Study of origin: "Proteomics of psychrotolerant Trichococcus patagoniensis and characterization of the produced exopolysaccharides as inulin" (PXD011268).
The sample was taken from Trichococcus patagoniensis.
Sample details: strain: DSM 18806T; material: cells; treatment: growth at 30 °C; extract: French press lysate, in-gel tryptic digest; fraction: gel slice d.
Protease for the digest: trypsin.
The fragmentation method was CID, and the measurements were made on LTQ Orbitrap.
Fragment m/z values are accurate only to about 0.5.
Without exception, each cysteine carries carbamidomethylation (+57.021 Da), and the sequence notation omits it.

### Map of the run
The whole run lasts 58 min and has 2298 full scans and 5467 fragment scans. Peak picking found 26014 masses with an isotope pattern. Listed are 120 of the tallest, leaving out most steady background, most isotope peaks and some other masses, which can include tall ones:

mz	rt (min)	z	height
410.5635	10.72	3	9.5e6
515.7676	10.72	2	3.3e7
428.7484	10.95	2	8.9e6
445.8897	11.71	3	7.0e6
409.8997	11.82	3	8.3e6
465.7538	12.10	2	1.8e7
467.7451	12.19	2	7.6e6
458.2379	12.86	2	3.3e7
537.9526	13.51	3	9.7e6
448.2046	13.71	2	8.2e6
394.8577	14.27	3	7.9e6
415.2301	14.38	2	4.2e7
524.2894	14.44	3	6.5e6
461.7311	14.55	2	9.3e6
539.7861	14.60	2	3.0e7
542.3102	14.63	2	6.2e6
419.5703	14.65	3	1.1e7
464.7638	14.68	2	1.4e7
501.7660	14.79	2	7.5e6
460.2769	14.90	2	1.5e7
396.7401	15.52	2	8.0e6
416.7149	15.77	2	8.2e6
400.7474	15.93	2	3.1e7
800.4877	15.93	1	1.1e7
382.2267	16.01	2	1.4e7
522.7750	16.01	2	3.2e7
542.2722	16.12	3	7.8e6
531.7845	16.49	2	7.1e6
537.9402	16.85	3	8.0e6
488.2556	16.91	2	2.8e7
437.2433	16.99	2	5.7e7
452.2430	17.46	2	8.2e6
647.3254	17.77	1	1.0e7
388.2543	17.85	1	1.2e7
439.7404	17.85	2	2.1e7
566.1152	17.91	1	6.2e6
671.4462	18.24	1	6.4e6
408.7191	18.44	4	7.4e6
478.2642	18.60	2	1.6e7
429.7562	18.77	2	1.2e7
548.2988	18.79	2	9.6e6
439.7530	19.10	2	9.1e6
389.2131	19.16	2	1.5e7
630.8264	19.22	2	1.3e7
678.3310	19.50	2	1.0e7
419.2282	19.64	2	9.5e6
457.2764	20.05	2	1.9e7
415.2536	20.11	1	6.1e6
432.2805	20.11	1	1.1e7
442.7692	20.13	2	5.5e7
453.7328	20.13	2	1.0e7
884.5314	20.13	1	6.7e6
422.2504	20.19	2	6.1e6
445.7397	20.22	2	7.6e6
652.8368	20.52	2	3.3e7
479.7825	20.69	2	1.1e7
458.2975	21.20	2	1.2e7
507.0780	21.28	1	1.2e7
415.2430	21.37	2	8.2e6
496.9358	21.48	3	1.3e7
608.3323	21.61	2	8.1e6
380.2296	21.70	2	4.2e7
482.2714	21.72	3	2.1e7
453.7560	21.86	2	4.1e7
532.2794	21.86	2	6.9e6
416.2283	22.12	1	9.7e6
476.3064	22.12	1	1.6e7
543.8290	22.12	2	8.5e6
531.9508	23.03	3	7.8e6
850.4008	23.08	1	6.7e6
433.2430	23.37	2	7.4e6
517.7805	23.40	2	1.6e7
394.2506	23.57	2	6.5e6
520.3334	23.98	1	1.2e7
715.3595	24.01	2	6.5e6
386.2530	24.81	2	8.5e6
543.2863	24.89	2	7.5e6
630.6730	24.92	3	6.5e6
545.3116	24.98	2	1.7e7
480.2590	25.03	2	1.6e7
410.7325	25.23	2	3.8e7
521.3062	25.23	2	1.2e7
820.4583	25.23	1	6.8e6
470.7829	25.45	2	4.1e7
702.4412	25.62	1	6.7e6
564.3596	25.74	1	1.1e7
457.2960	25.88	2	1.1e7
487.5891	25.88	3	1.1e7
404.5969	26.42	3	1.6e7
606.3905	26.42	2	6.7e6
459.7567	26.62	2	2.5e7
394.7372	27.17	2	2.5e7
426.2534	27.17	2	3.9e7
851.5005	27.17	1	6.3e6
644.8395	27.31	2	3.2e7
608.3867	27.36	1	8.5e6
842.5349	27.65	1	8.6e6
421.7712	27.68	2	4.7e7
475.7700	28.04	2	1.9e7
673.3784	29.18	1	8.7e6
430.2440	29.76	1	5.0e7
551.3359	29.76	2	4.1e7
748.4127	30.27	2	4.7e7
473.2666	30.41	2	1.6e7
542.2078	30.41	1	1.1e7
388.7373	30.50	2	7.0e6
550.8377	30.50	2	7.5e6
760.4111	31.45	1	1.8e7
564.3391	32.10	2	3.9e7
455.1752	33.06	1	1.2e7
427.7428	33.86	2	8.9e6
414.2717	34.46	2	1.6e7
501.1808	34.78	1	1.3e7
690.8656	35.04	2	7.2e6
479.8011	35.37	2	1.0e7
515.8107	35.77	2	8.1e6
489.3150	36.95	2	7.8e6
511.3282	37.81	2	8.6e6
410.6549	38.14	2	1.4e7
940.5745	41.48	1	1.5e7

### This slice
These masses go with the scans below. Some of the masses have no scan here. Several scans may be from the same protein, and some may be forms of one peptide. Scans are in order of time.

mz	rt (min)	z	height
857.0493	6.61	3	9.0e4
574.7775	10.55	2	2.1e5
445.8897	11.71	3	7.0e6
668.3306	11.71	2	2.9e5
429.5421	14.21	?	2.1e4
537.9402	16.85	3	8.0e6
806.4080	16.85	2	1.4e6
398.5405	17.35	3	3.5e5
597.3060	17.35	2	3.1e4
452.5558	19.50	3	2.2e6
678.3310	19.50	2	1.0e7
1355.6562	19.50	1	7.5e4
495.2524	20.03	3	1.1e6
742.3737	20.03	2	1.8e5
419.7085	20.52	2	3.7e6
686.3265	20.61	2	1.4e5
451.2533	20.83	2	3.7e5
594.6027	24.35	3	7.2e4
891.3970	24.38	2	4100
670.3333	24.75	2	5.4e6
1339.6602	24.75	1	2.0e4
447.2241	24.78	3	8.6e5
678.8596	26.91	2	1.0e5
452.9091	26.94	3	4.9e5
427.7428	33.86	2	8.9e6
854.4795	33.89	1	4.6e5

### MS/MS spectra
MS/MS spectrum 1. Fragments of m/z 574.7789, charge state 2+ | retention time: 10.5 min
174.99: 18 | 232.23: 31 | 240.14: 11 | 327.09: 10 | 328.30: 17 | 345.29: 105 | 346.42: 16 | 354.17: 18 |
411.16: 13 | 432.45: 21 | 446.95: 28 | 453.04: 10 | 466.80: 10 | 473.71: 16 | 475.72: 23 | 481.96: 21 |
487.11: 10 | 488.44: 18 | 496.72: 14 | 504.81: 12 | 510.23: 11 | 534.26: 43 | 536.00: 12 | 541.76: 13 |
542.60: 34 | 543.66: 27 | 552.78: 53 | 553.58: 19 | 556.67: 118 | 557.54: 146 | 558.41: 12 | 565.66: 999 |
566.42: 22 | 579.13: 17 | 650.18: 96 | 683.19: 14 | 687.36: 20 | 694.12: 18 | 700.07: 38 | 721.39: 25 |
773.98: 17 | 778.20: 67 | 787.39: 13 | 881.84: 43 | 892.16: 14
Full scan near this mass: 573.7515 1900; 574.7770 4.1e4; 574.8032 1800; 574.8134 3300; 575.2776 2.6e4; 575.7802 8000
Fragment ions: y2 +GR 232.23, y3 +L 345.29, y4 +S 432.45, y6 +AM[+15.9949] 650.18, y7 +A 721.39, y9²⁺ +NG 446.95, prec-H2O²⁺ 565.66
Assignment: QQNGAAM[+15.9949]SLGR
Conf.: 99%
Protein: Formate acetyltransferase (C8U37_10827, A0A2T5IKY9)

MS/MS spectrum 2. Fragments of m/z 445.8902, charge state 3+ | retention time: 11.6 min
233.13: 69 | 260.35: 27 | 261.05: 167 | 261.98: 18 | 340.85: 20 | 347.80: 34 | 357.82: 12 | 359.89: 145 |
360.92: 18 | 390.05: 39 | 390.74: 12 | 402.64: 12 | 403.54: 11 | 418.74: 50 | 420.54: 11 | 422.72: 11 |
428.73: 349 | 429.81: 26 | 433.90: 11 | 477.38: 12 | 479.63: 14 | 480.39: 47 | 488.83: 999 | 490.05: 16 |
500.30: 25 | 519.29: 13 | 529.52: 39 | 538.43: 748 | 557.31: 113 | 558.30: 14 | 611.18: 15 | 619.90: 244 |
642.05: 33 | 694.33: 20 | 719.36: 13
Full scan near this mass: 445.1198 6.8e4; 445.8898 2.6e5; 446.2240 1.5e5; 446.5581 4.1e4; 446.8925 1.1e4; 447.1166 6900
Fragment ions: y4 500.30, y5 +G 557.31, y6 +H 694.33, y6²⁺ 347.80, y9²⁺ +PGQ 488.83, y10²⁺ +V 538.43, y11²⁺ +Y 619.90, b2 +PY 261.05, b7²⁺ 390.05, b8²⁺ +G 418.74, a2 233.13, y5+i 558.30
Assignment: PYVPGQHGPNNR
Conf.: 99%
Protein: Small ribosomal subunit protein uS4 (rpsD, A0A2T5IR70)

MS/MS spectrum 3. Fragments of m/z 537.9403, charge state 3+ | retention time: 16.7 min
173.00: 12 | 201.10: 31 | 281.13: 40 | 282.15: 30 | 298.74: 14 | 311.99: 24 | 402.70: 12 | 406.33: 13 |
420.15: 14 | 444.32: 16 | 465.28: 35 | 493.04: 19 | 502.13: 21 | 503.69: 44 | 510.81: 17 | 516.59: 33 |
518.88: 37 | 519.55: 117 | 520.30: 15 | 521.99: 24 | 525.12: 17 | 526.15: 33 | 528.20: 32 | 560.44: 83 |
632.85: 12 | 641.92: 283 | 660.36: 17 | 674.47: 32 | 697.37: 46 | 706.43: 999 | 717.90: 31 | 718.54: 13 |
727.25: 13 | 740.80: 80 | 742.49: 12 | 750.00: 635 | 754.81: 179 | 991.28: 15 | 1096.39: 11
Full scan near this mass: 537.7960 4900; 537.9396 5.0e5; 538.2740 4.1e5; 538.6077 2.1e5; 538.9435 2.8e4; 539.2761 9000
Fragment ions: y9²⁺ 560.44, y10²⁺ +Y 641.92, y11²⁺ +E 706.43, y12²⁺ +S 750.00, b2 +LS 201.10, y11-H2O²⁺ 697.37, y12-H2O²⁺ 740.80, b3-H2O 311.99
Assignment: LSEYAM[+15.9949]QLQEKQK
Conf.: 99%
Protein: Small ribosomal subunit protein uS4 (rpsD, A0A2T5IR70)

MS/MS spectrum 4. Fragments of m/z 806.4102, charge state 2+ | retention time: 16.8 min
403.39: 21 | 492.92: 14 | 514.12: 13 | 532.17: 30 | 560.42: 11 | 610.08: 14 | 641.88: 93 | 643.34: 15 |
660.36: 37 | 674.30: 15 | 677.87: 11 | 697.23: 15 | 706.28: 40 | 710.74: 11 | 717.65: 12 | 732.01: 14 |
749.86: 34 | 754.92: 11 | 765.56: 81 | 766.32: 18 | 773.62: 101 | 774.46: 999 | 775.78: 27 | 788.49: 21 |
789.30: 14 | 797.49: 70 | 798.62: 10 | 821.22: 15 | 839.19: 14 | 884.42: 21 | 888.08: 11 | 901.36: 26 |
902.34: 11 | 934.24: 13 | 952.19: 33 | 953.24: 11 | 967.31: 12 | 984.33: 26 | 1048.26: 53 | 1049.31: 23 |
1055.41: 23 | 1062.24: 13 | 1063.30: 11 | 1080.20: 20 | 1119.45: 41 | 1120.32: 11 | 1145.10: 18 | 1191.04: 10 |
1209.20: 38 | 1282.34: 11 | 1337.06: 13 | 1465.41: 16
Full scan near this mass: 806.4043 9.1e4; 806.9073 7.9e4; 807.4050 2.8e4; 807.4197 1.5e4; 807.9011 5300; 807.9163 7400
Same neutral mass as scan 3, at another charge and at about the same time. Shared peaks include that scan's y10²⁺, y11²⁺ and y12²⁺.
Fragment ions: y4 532.17, y5 +Q 660.36, y6 +L 773.62, y7 +Q 901.36, y8 +M[+15.9949] 1048.26, y9 +A 1119.45, y10²⁺ +Y 641.88, y11²⁺ +E 706.28, y12²⁺ +S 749.86, b8 952.19, b10 +QE 1209.20, y7-NH3 884.42, prec-H2O²⁺ 797.49, y7+i 902.34, b8+i 953.24, y8+i 1049.31, y9+i 1120.32
Assignment: LSEYAM[+15.9949]QLQEKQK
Conf.: 99%
Protein: Small ribosomal subunit protein uS4 (rpsD, A0A2T5IR70)

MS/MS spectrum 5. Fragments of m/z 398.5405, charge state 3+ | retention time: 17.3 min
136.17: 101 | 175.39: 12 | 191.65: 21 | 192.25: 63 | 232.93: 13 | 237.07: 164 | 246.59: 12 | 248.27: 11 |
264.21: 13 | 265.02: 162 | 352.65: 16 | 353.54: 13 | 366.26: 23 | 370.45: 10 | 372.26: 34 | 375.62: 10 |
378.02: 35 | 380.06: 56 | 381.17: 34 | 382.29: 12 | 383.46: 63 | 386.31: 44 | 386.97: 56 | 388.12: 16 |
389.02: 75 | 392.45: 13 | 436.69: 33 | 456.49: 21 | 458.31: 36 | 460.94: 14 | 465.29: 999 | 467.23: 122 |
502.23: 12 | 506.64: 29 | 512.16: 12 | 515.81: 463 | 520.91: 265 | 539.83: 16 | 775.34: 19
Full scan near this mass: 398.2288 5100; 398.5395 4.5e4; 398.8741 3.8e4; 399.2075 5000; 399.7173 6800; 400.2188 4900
Fragment ions: y7²⁺ 436.69, y8²⁺ +G 465.29, y9²⁺ +T 515.81, b2 +YT 265.02, a2 237.07, imm Y 136.17
Assignment: YTGPSWKQAR
Conf.: 99%
Protein: Small ribosomal subunit protein uS4 (rpsD, A0A2T5IR70)

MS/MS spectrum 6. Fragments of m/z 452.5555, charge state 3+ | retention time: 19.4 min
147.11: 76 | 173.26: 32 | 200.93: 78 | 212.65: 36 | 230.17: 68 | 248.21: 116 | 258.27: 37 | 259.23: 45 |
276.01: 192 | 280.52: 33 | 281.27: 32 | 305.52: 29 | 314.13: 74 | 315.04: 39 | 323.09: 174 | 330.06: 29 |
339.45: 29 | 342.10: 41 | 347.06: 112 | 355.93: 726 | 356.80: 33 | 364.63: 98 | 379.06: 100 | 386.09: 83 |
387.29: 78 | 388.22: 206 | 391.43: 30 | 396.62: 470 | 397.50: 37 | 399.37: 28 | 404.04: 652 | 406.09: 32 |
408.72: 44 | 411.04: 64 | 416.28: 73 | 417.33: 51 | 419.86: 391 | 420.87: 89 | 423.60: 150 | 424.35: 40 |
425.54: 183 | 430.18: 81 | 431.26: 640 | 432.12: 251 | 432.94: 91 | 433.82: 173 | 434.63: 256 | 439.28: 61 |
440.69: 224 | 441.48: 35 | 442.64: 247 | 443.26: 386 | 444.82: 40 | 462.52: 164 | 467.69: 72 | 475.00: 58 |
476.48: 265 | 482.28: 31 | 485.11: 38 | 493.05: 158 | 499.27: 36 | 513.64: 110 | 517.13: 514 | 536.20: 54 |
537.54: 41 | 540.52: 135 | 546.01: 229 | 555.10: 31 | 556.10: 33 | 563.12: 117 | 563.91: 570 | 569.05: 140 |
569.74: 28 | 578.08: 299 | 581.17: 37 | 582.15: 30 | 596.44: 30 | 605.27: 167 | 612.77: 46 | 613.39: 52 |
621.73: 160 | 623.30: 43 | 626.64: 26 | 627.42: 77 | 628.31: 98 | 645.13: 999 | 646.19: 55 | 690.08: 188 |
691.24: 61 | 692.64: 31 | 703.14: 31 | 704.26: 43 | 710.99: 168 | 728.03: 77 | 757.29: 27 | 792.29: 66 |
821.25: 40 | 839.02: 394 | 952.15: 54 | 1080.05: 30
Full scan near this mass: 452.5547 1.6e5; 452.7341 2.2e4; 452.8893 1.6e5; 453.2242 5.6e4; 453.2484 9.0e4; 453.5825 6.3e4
Against scan 3, this peptide measures about 256.15 Da lighter. Recurring here: scan 3's b2. Shifted by that mass, divided by the ion's charge: that scan's y10²⁺ to 513.64 (y8²⁺ here), y11²⁺ to 578.08 (y9²⁺ here), y12²⁺ to 621.73 (y10²⁺ here).
Fragment ions: y2 +EK 276.01, y3 +Q 404.04, y4 +L 517.13, y5 +Q 645.13, y5²⁺ 323.09, y6 +M[+15.9949] 792.29, y6²⁺ 396.62, y8²⁺ +YA 513.64, y9²⁺ +E 578.08, y10²⁺ +S 621.73, b2 +LS 200.93, b3 +E 330.06, b4 +Y 493.05, b5 +A 563.91, b6 +M[+15.9949] 710.99, b6²⁺ 355.93, b7 +Q 839.02, b7²⁺ 419.86, b8 +L 952.15, b8²⁺ 476.48, b9²⁺ +Q 540.52, b10²⁺ +E 605.27, y3-H2O 386.09, y9-H2O²⁺ 569.05, b4-H2O 475.00, b5-H2O 546.01, b6-H2O²⁺ 347.06, y5+i 646.19
Assignment: LSEYAM[+15.9949]QLQEK
Conf.: 99%
Protein: Small ribosomal subunit protein uS4 (rpsD, A0A2T5IR70)

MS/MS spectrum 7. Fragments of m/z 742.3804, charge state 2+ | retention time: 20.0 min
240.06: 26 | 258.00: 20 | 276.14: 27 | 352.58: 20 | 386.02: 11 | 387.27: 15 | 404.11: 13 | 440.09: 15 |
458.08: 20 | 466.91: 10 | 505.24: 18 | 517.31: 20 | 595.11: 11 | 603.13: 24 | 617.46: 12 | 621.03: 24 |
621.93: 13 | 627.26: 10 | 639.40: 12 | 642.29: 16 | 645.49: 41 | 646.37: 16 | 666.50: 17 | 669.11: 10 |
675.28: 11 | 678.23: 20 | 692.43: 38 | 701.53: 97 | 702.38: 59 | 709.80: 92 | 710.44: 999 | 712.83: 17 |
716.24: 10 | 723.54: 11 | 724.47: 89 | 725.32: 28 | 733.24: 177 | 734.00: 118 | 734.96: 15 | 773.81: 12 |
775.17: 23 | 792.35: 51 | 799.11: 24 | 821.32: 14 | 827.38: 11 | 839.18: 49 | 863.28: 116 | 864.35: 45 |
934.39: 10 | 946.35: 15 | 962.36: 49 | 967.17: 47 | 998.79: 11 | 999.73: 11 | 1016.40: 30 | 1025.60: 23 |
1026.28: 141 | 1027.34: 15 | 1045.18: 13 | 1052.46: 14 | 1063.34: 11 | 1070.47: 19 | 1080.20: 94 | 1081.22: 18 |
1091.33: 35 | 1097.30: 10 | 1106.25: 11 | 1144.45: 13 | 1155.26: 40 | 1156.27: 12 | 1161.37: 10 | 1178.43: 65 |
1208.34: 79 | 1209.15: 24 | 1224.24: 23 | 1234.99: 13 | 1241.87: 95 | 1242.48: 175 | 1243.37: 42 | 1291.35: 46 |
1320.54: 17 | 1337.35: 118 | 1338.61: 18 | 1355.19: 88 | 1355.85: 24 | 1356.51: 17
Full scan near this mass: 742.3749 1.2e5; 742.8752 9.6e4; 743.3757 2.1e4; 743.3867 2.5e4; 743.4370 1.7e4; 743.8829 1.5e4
Against scan 6, the neutral mass is about 128.10 Da heavier. Shared peaks include scan 6's y2, y4 and y6. Moved by the same mass: scan 6's b4 to 621.03 (b5 here), b6 to 839.18 (b7 here), b7 to 967.17 (b8 here), b8 to 1080.20 (b9 here).
Fragment ions: y2 +EK 276.14, y4 +LQ 517.31, y6 +M[+15.9949]Q 792.35, y7 +A 863.28, y8 +Y 1026.28, y9 +E 1155.26, y10 +S 1242.48, y11 +L 1355.19, b5 621.03, b7 +AM[+15.9949] 839.18, b8 +Q 967.17, b9 +L 1080.20, b10 +Q 1208.34, b11 +E 1337.35, y2-H2O 258.00, y6-NH3 775.17, y10-H2O 1224.24, b5-H2O 603.13, prec-H2O²⁺ 733.24, y7+i 864.35, y8+i 1027.34, b9+i 1081.22, y9+i 1156.27, b10+i 1209.15, y10+i 1243.37
Assignment: KLSEYAM[+15.9949]QLQEK
Conf.: 99%
Protein: Small ribosomal subunit protein uS4 (rpsD, A0A2T5IR70)

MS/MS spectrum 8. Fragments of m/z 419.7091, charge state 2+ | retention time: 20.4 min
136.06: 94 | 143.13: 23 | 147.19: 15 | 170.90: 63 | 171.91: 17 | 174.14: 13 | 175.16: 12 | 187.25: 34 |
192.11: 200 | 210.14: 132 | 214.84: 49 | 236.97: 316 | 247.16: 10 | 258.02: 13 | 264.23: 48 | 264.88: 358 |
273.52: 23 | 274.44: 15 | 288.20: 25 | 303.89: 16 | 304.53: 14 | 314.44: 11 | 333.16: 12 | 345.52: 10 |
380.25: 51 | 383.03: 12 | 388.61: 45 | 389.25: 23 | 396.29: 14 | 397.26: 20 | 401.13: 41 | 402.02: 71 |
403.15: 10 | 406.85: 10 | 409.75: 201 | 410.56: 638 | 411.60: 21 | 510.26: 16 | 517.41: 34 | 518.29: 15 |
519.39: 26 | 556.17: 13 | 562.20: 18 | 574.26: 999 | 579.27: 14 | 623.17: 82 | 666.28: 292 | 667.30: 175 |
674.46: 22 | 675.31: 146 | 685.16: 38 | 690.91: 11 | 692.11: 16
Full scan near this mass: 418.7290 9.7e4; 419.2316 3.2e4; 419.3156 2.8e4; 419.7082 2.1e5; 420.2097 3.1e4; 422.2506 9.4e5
Fragment ions: y4 517.41, y5 +G 574.26, y6 +T 675.31, b2 +YT 264.88, b4-H2O 401.13, b6-H2O 674.46, a2 236.97, prec-H2O²⁺ 410.56, y4+i 518.29
Assignment: YTGPSWK
Conf.: 75%
Lower-ranked matches: other, 25%
Protein: Small ribosomal subunit protein uS4 (rpsD, A0A2T5IR70), if the peptide is right

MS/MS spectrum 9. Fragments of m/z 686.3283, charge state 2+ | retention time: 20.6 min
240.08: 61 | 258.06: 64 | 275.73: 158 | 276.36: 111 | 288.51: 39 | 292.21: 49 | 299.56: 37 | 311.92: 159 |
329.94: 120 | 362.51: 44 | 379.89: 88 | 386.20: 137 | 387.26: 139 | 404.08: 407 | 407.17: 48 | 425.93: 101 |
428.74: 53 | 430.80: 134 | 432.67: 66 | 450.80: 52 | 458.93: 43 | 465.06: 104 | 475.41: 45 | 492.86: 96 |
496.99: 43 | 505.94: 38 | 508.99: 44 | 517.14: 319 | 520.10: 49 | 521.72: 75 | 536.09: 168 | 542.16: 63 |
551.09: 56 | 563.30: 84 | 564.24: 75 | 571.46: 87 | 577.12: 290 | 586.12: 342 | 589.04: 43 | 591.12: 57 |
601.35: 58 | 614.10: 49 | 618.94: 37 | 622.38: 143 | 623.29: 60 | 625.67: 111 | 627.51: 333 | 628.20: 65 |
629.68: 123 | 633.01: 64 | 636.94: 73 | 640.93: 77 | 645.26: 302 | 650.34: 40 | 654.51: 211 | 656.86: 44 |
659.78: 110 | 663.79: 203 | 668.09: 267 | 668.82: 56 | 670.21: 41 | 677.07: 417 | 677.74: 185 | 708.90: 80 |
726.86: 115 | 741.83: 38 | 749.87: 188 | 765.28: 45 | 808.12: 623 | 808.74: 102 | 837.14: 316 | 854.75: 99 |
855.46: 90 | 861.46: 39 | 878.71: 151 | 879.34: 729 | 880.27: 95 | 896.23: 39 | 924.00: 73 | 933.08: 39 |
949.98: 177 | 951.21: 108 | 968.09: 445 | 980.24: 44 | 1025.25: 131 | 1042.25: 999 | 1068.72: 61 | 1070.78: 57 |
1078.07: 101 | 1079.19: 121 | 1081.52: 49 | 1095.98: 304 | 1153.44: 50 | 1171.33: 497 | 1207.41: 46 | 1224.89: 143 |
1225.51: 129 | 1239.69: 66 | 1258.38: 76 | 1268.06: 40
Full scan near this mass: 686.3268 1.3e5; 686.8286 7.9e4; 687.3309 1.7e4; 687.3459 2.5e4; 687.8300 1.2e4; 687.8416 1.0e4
Relative to scan 6, this peptide measures about 16.00 Da heavier. Recurring here: that scan's b3, b4, y2, y3, y4 and y5. Moved by the same mass, divided by the ion's charge: scan 6's b8 to 968.09, y6 to 808.12, y8²⁺ to 521.72, y9²⁺ to 586.12, y10²⁺ to 629.68.
Fragment ions: y2 +EK 275.73, y3 +Q 404.08, y4 +L 517.14, y5 +Q 645.26, y6 +M[+31.9898] 808.12, y7 +A 879.34, y8 +Y 1042.25, y8²⁺ 521.72, y9 +E 1171.33, y9²⁺ 586.12, y10 +S 1258.38, y10²⁺ 629.68, b3 +LSE 329.94, b4 +Y 492.86, b8 968.09, b10 +QE 1225.51, y2-H2O 258.06, y5-NH3 628.20, y8-NH3 1025.25, y9-H2O 1153.44, b3-H2O 311.92, b7-H2O 837.14, b9-NH3 1079.19, b10-H2O 1207.41, a4 465.06, prec-H2O²⁺ 677.07, y7+i 880.27
Assignment: LSEYAM[+31.9898]QLQEK
Conf.: 90%
Protein: Small ribosomal subunit protein uS4 (rpsD, A0A2T5IR70)

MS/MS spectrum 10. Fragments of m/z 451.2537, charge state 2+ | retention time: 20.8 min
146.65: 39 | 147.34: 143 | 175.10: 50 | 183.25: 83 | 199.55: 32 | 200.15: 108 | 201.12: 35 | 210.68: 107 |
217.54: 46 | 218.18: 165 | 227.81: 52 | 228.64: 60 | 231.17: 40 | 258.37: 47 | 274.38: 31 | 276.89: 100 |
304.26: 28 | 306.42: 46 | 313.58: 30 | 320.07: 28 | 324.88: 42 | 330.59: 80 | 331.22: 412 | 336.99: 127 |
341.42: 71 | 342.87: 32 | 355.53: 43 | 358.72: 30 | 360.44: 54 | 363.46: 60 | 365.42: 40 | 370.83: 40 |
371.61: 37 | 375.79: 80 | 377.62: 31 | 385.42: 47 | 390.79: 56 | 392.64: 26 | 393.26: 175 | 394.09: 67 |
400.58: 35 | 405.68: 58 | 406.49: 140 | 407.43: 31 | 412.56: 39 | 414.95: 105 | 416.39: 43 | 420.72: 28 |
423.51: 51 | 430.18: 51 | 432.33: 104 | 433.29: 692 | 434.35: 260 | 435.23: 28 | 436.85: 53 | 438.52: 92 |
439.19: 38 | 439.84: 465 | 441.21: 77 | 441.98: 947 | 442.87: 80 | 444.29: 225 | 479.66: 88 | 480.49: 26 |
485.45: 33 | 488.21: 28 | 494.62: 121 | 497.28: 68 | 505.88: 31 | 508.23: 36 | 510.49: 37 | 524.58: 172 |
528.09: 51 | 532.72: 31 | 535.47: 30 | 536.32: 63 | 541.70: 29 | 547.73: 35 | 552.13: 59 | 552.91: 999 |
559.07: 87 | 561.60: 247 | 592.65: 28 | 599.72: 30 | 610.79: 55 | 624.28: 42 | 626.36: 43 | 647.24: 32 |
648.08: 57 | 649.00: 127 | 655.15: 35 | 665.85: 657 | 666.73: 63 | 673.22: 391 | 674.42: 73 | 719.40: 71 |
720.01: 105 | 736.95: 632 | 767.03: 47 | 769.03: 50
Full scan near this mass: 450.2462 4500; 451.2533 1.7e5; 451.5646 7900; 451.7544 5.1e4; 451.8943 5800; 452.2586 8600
Fragment ions: y2 +AK 218.18, y3 +L 331.22, y4 +I 444.29, y6 +ND 673.22, y2-H2O 200.15, prec-H2O²⁺ 441.98, y6+i 674.42
Assignment: EVNDILAK
Conf.: 75%
Lower-ranked matches: other, 25%
Protein: Ribosome-binding factor A (rbfA, A0A2T5IK95), if the peptide is right

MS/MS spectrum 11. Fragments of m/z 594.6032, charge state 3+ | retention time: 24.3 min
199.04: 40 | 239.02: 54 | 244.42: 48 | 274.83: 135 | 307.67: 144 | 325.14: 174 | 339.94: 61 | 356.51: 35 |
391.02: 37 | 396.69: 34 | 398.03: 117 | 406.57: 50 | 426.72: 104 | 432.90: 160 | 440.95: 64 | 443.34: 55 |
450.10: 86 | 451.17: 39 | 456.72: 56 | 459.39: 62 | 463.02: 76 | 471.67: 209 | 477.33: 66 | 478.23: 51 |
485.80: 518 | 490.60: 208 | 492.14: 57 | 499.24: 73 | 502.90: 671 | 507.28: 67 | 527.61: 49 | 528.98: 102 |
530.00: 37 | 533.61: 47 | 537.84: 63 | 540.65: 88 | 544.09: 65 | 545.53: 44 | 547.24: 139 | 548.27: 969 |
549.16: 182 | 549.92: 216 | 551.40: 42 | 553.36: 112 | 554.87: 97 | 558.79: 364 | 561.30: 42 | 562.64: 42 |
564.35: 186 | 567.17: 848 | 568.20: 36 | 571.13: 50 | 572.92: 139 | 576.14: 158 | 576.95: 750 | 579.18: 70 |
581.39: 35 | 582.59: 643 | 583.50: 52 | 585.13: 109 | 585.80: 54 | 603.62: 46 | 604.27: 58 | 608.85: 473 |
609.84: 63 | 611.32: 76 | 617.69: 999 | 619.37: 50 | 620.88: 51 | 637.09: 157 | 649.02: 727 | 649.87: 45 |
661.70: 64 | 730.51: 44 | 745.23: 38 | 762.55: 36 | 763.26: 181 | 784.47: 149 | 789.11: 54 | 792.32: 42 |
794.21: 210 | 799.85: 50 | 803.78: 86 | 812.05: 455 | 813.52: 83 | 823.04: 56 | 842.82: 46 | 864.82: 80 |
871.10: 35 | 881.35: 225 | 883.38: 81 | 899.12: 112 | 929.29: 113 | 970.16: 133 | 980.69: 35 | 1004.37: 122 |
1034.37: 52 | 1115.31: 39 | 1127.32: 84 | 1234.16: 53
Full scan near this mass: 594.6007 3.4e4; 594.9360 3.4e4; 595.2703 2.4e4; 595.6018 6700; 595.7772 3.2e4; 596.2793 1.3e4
Fragment ions: y4 548.27, y5 +T 649.02, y6 +Y 812.05, y7 +A 883.38, y9²⁺ +FD 572.92, b2 +TH 239.02, b6 637.09, b8 +FD 899.12, b8²⁺ 450.10, b9 +A 970.16, b9²⁺ 485.80, b10²⁺ +Y 567.17, b11²⁺ +T 617.69, y6-H2O 794.21, y8-H2O²⁺ 490.60, y9-H2O 1127.32, y13-H2O²⁺ 763.26, b4-H2O 463.02, b11-H2O²⁺ 608.85, y5²⁺ or a3 325.14, y4+i 549.16, y5+i 649.87
Assignment: THNQGVFDAYTPEM[+15.9949]R
Conf.: 99%
Protein: Formate acetyltransferase (C8U37_10827, A0A2T5IKY9)

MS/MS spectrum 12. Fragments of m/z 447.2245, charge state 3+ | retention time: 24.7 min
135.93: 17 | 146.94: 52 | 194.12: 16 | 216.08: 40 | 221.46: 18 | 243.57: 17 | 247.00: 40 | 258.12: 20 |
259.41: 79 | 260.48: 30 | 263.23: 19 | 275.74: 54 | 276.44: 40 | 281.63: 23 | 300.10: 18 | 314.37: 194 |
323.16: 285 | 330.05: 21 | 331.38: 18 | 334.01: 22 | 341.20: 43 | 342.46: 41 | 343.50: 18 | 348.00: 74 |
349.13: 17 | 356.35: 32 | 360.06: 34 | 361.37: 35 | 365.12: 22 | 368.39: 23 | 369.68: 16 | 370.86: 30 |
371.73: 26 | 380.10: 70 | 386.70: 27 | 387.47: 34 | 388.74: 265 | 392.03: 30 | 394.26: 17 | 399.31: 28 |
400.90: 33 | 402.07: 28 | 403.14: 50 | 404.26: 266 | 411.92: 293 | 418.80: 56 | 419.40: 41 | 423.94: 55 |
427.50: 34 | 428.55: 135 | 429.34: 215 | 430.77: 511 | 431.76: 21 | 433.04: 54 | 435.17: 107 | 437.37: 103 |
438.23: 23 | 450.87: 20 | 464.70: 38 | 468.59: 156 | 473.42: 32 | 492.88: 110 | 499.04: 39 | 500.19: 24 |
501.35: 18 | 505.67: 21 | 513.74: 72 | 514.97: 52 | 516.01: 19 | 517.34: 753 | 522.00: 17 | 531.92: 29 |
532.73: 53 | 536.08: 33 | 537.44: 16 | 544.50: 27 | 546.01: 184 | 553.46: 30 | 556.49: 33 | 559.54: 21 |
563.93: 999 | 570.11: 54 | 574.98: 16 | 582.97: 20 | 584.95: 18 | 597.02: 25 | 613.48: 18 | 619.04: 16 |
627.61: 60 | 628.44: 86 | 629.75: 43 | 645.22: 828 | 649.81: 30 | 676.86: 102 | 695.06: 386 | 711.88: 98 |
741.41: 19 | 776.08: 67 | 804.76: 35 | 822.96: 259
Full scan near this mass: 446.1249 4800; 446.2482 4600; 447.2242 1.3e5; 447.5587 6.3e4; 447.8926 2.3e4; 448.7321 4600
Relative to scan 6, the neutral mass is about 15.99 Da lighter. Recurring here: scan 6's b3, b4, b5, y4, y5 and y5²⁺. Moved by the same mass, divided by the ion's charge: that scan's b6 to 695.06, b7 to 822.96, b7²⁺ to 411.92, b8²⁺ to 468.59, y6²⁺ to 388.74.
Fragment ions: y1 +K 146.94, y4 +LQE 517.34, y5 +Q 645.22, y5²⁺ 323.16, y6²⁺ +M 388.74, b3 +LSE 330.05, b4 +Y 492.88, b5 +A 563.93, b6 +M 695.06, b7 +Q 822.96, b7²⁺ 411.92, b8²⁺ +L 468.59, b5-H2O 546.01
Assignment: LSEYAMQLQEK
Conf.: 99%
Protein: Small ribosomal subunit protein uS4 (rpsD, A0A2T5IR70)

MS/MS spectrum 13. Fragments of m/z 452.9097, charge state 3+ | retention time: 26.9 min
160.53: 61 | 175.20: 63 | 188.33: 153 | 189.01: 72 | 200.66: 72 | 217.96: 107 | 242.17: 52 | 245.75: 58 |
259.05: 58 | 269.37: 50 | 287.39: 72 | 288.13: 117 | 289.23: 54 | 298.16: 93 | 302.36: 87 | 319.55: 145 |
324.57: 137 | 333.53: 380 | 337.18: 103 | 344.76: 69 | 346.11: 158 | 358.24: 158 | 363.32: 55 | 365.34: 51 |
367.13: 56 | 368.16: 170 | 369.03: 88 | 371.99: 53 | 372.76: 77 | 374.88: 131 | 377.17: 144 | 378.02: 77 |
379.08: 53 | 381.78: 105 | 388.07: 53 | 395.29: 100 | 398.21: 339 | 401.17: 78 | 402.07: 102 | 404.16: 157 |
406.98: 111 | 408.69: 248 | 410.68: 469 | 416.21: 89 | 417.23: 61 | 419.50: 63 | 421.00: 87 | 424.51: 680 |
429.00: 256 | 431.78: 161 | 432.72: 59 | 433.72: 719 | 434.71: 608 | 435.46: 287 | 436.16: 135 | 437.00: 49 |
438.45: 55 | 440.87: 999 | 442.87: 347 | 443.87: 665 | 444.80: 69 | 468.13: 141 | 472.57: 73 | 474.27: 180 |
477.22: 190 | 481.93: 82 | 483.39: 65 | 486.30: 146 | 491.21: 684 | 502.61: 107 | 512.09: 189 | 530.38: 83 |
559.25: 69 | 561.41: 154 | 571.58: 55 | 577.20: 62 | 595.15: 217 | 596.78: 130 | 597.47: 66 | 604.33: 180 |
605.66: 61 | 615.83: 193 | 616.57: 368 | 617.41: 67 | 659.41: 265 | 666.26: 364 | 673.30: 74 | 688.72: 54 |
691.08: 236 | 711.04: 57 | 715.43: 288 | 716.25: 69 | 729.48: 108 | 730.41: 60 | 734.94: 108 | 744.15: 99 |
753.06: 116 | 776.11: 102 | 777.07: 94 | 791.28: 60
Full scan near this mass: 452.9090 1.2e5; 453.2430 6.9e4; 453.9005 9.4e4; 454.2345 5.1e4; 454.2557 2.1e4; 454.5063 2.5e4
Fragment ions: y2 +AK 217.96, y4 +SV 404.16, y5 +S 491.21, y6 +L 604.33, y7²⁺ +S 346.11, y8²⁺ +A 381.78, b6 595.15, b6²⁺ 298.16, b7 +A 666.26, b7²⁺ 333.53, b8²⁺ +S 377.17, b9²⁺ +L 433.72, b10²⁺ +S 477.22, b6-H2O 577.20, a2 189.01
Assignment: DTHGALASLSSVAK
Conf.: 99%
Protein: Formate acetyltransferase (C8U37_10827, A0A2T5IKY9)

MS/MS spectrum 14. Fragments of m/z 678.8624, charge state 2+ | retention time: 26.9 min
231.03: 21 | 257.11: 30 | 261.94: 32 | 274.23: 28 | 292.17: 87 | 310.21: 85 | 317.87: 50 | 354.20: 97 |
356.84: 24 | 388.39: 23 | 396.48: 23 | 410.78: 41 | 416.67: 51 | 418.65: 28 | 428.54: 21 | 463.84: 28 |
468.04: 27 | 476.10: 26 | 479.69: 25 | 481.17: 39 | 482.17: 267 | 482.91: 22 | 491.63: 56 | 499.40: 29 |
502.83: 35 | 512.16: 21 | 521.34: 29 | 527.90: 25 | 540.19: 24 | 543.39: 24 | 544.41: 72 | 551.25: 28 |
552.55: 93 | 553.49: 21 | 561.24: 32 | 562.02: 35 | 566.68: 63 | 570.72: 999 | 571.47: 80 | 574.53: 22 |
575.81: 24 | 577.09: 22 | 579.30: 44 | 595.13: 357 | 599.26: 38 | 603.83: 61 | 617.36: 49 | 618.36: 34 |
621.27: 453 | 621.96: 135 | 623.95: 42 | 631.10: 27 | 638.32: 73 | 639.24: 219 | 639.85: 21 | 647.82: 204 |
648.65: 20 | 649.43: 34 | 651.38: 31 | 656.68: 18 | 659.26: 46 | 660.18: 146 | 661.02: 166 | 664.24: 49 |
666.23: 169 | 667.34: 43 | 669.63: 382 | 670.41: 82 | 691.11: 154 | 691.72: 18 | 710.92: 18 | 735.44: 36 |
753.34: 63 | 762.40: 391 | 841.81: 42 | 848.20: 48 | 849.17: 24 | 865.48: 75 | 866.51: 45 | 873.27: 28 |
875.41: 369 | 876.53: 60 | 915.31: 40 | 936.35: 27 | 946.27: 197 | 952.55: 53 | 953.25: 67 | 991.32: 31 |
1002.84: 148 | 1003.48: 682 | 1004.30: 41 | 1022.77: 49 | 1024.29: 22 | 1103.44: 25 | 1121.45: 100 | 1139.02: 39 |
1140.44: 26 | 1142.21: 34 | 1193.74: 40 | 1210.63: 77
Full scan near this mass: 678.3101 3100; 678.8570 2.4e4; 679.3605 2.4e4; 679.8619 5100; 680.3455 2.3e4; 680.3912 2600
Fragment ions: y7 691.11, y8 +A 762.40, y9 +L 875.41, y10 +A 946.27, y11 +G 1003.48, y12²⁺ +H 570.72, y13²⁺ +T 621.27, b3 +DTH 354.20, b5 +GA 482.17, b6 +L 595.13, b7 +A 666.23, b8 +S 753.34, b10 +LS 953.25, b13 +SVA 1210.63, b6-H2O 577.09, b12-H2O 1121.45, prec-H2O²⁺ 669.63, b7+i 667.34, y9+i 876.53, y11+i 1004.30
Assignment: DTHGALASLSSVAK
Conf.: 99%
Protein: Formate acetyltransferase (C8U37_10827, A0A2T5IKY9)

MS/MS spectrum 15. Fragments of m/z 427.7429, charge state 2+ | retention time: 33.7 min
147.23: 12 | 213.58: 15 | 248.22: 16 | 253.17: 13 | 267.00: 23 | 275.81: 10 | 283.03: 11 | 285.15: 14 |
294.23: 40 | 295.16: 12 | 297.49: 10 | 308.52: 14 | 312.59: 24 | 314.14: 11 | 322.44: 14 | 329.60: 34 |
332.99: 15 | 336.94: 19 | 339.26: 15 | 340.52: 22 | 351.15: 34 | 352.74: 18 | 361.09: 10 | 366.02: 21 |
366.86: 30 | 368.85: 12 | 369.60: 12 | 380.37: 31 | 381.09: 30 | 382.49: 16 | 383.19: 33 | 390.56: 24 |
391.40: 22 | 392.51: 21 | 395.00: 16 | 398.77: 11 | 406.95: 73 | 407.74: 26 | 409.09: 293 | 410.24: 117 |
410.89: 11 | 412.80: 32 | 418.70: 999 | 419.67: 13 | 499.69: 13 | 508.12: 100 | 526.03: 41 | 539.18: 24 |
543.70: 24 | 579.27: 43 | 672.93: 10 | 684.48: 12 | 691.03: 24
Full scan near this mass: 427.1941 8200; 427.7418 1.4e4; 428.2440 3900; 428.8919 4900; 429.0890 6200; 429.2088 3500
Fragment ions: y2 +FK 294.23, y4 +TL 508.12, y5 +A 579.27, prec-H2O²⁺ 418.70
Assignment: QFATLFK
Conf.: 95%
Protein: Small ribosomal subunit protein uS4 (rpsD, A0A2T5IR70)

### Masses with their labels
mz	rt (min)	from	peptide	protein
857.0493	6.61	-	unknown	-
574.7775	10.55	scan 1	QQNGAAM[+15.9949]SLGR	Formate acetyltransferase (A0A2T5IKY9)
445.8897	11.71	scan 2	PYVPGQHGPNNR	rpsD
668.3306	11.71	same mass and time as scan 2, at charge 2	PYVPGQHGPNNR	rpsD
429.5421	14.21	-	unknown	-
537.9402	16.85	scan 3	LSEYAM[+15.9949]QLQEKQK	rpsD
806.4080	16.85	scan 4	LSEYAM[+15.9949]QLQEKQK	rpsD
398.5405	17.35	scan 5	YTGPSWKQAR	rpsD
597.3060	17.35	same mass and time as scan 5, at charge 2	YTGPSWKQAR	rpsD
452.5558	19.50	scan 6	LSEYAM[+15.9949]QLQEK	rpsD
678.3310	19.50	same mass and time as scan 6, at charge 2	LSEYAM[+15.9949]QLQEK	rpsD
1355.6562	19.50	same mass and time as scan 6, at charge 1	LSEYAM[+15.9949]QLQEK	rpsD
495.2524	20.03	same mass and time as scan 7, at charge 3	KLSEYAM[+15.9949]QLQEK	rpsD
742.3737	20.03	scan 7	KLSEYAM[+15.9949]QLQEK	rpsD
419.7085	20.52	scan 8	YTGPSWK (uncertain)	rpsD, if the peptide is right
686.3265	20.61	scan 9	LSEYAM[+31.9898]QLQEK	rpsD
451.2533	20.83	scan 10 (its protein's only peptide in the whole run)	EVNDILAK (uncertain)	rbfA, if the peptide is right (rests on one peptide)
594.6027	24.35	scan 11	THNQGVFDAYTPEM[+15.9949]R	Formate acetyltransferase (A0A2T5IKY9)
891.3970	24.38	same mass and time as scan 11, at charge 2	THNQGVFDAYTPEM[+15.9949]R	Formate acetyltransferase (A0A2T5IKY9)
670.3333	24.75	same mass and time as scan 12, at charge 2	LSEYAMQLQEK	rpsD
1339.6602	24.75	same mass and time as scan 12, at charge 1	LSEYAMQLQEK	rpsD
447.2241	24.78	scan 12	LSEYAMQLQEK	rpsD
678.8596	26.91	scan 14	DTHGALASLSSVAK	Formate acetyltransferase (A0A2T5IKY9)
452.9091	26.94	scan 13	DTHGALASLSSVAK	Formate acetyltransferase (A0A2T5IKY9)
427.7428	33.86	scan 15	QFATLFK	rpsD
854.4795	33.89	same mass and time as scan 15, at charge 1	QFATLFK	rpsD

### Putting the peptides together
- Scans 1, 11, 13 and 14: 3 peptides of Formate acetyltransferase (C8U37_10827, A0A2T5IKY9). These scans cover residues 136-150, 257-267 and 628-641 of its 742 residues.
- Scans 2, 3, 4, 5, 6, 7, 9, 12 and 15: 6 peptides of Small ribosomal subunit protein uS4 (rpsD, A0A2T5IR70). These scans cover residues 4-13, 30-41, 43-56 and 67-73 of its 203 residues. Scan 8 may belong here too.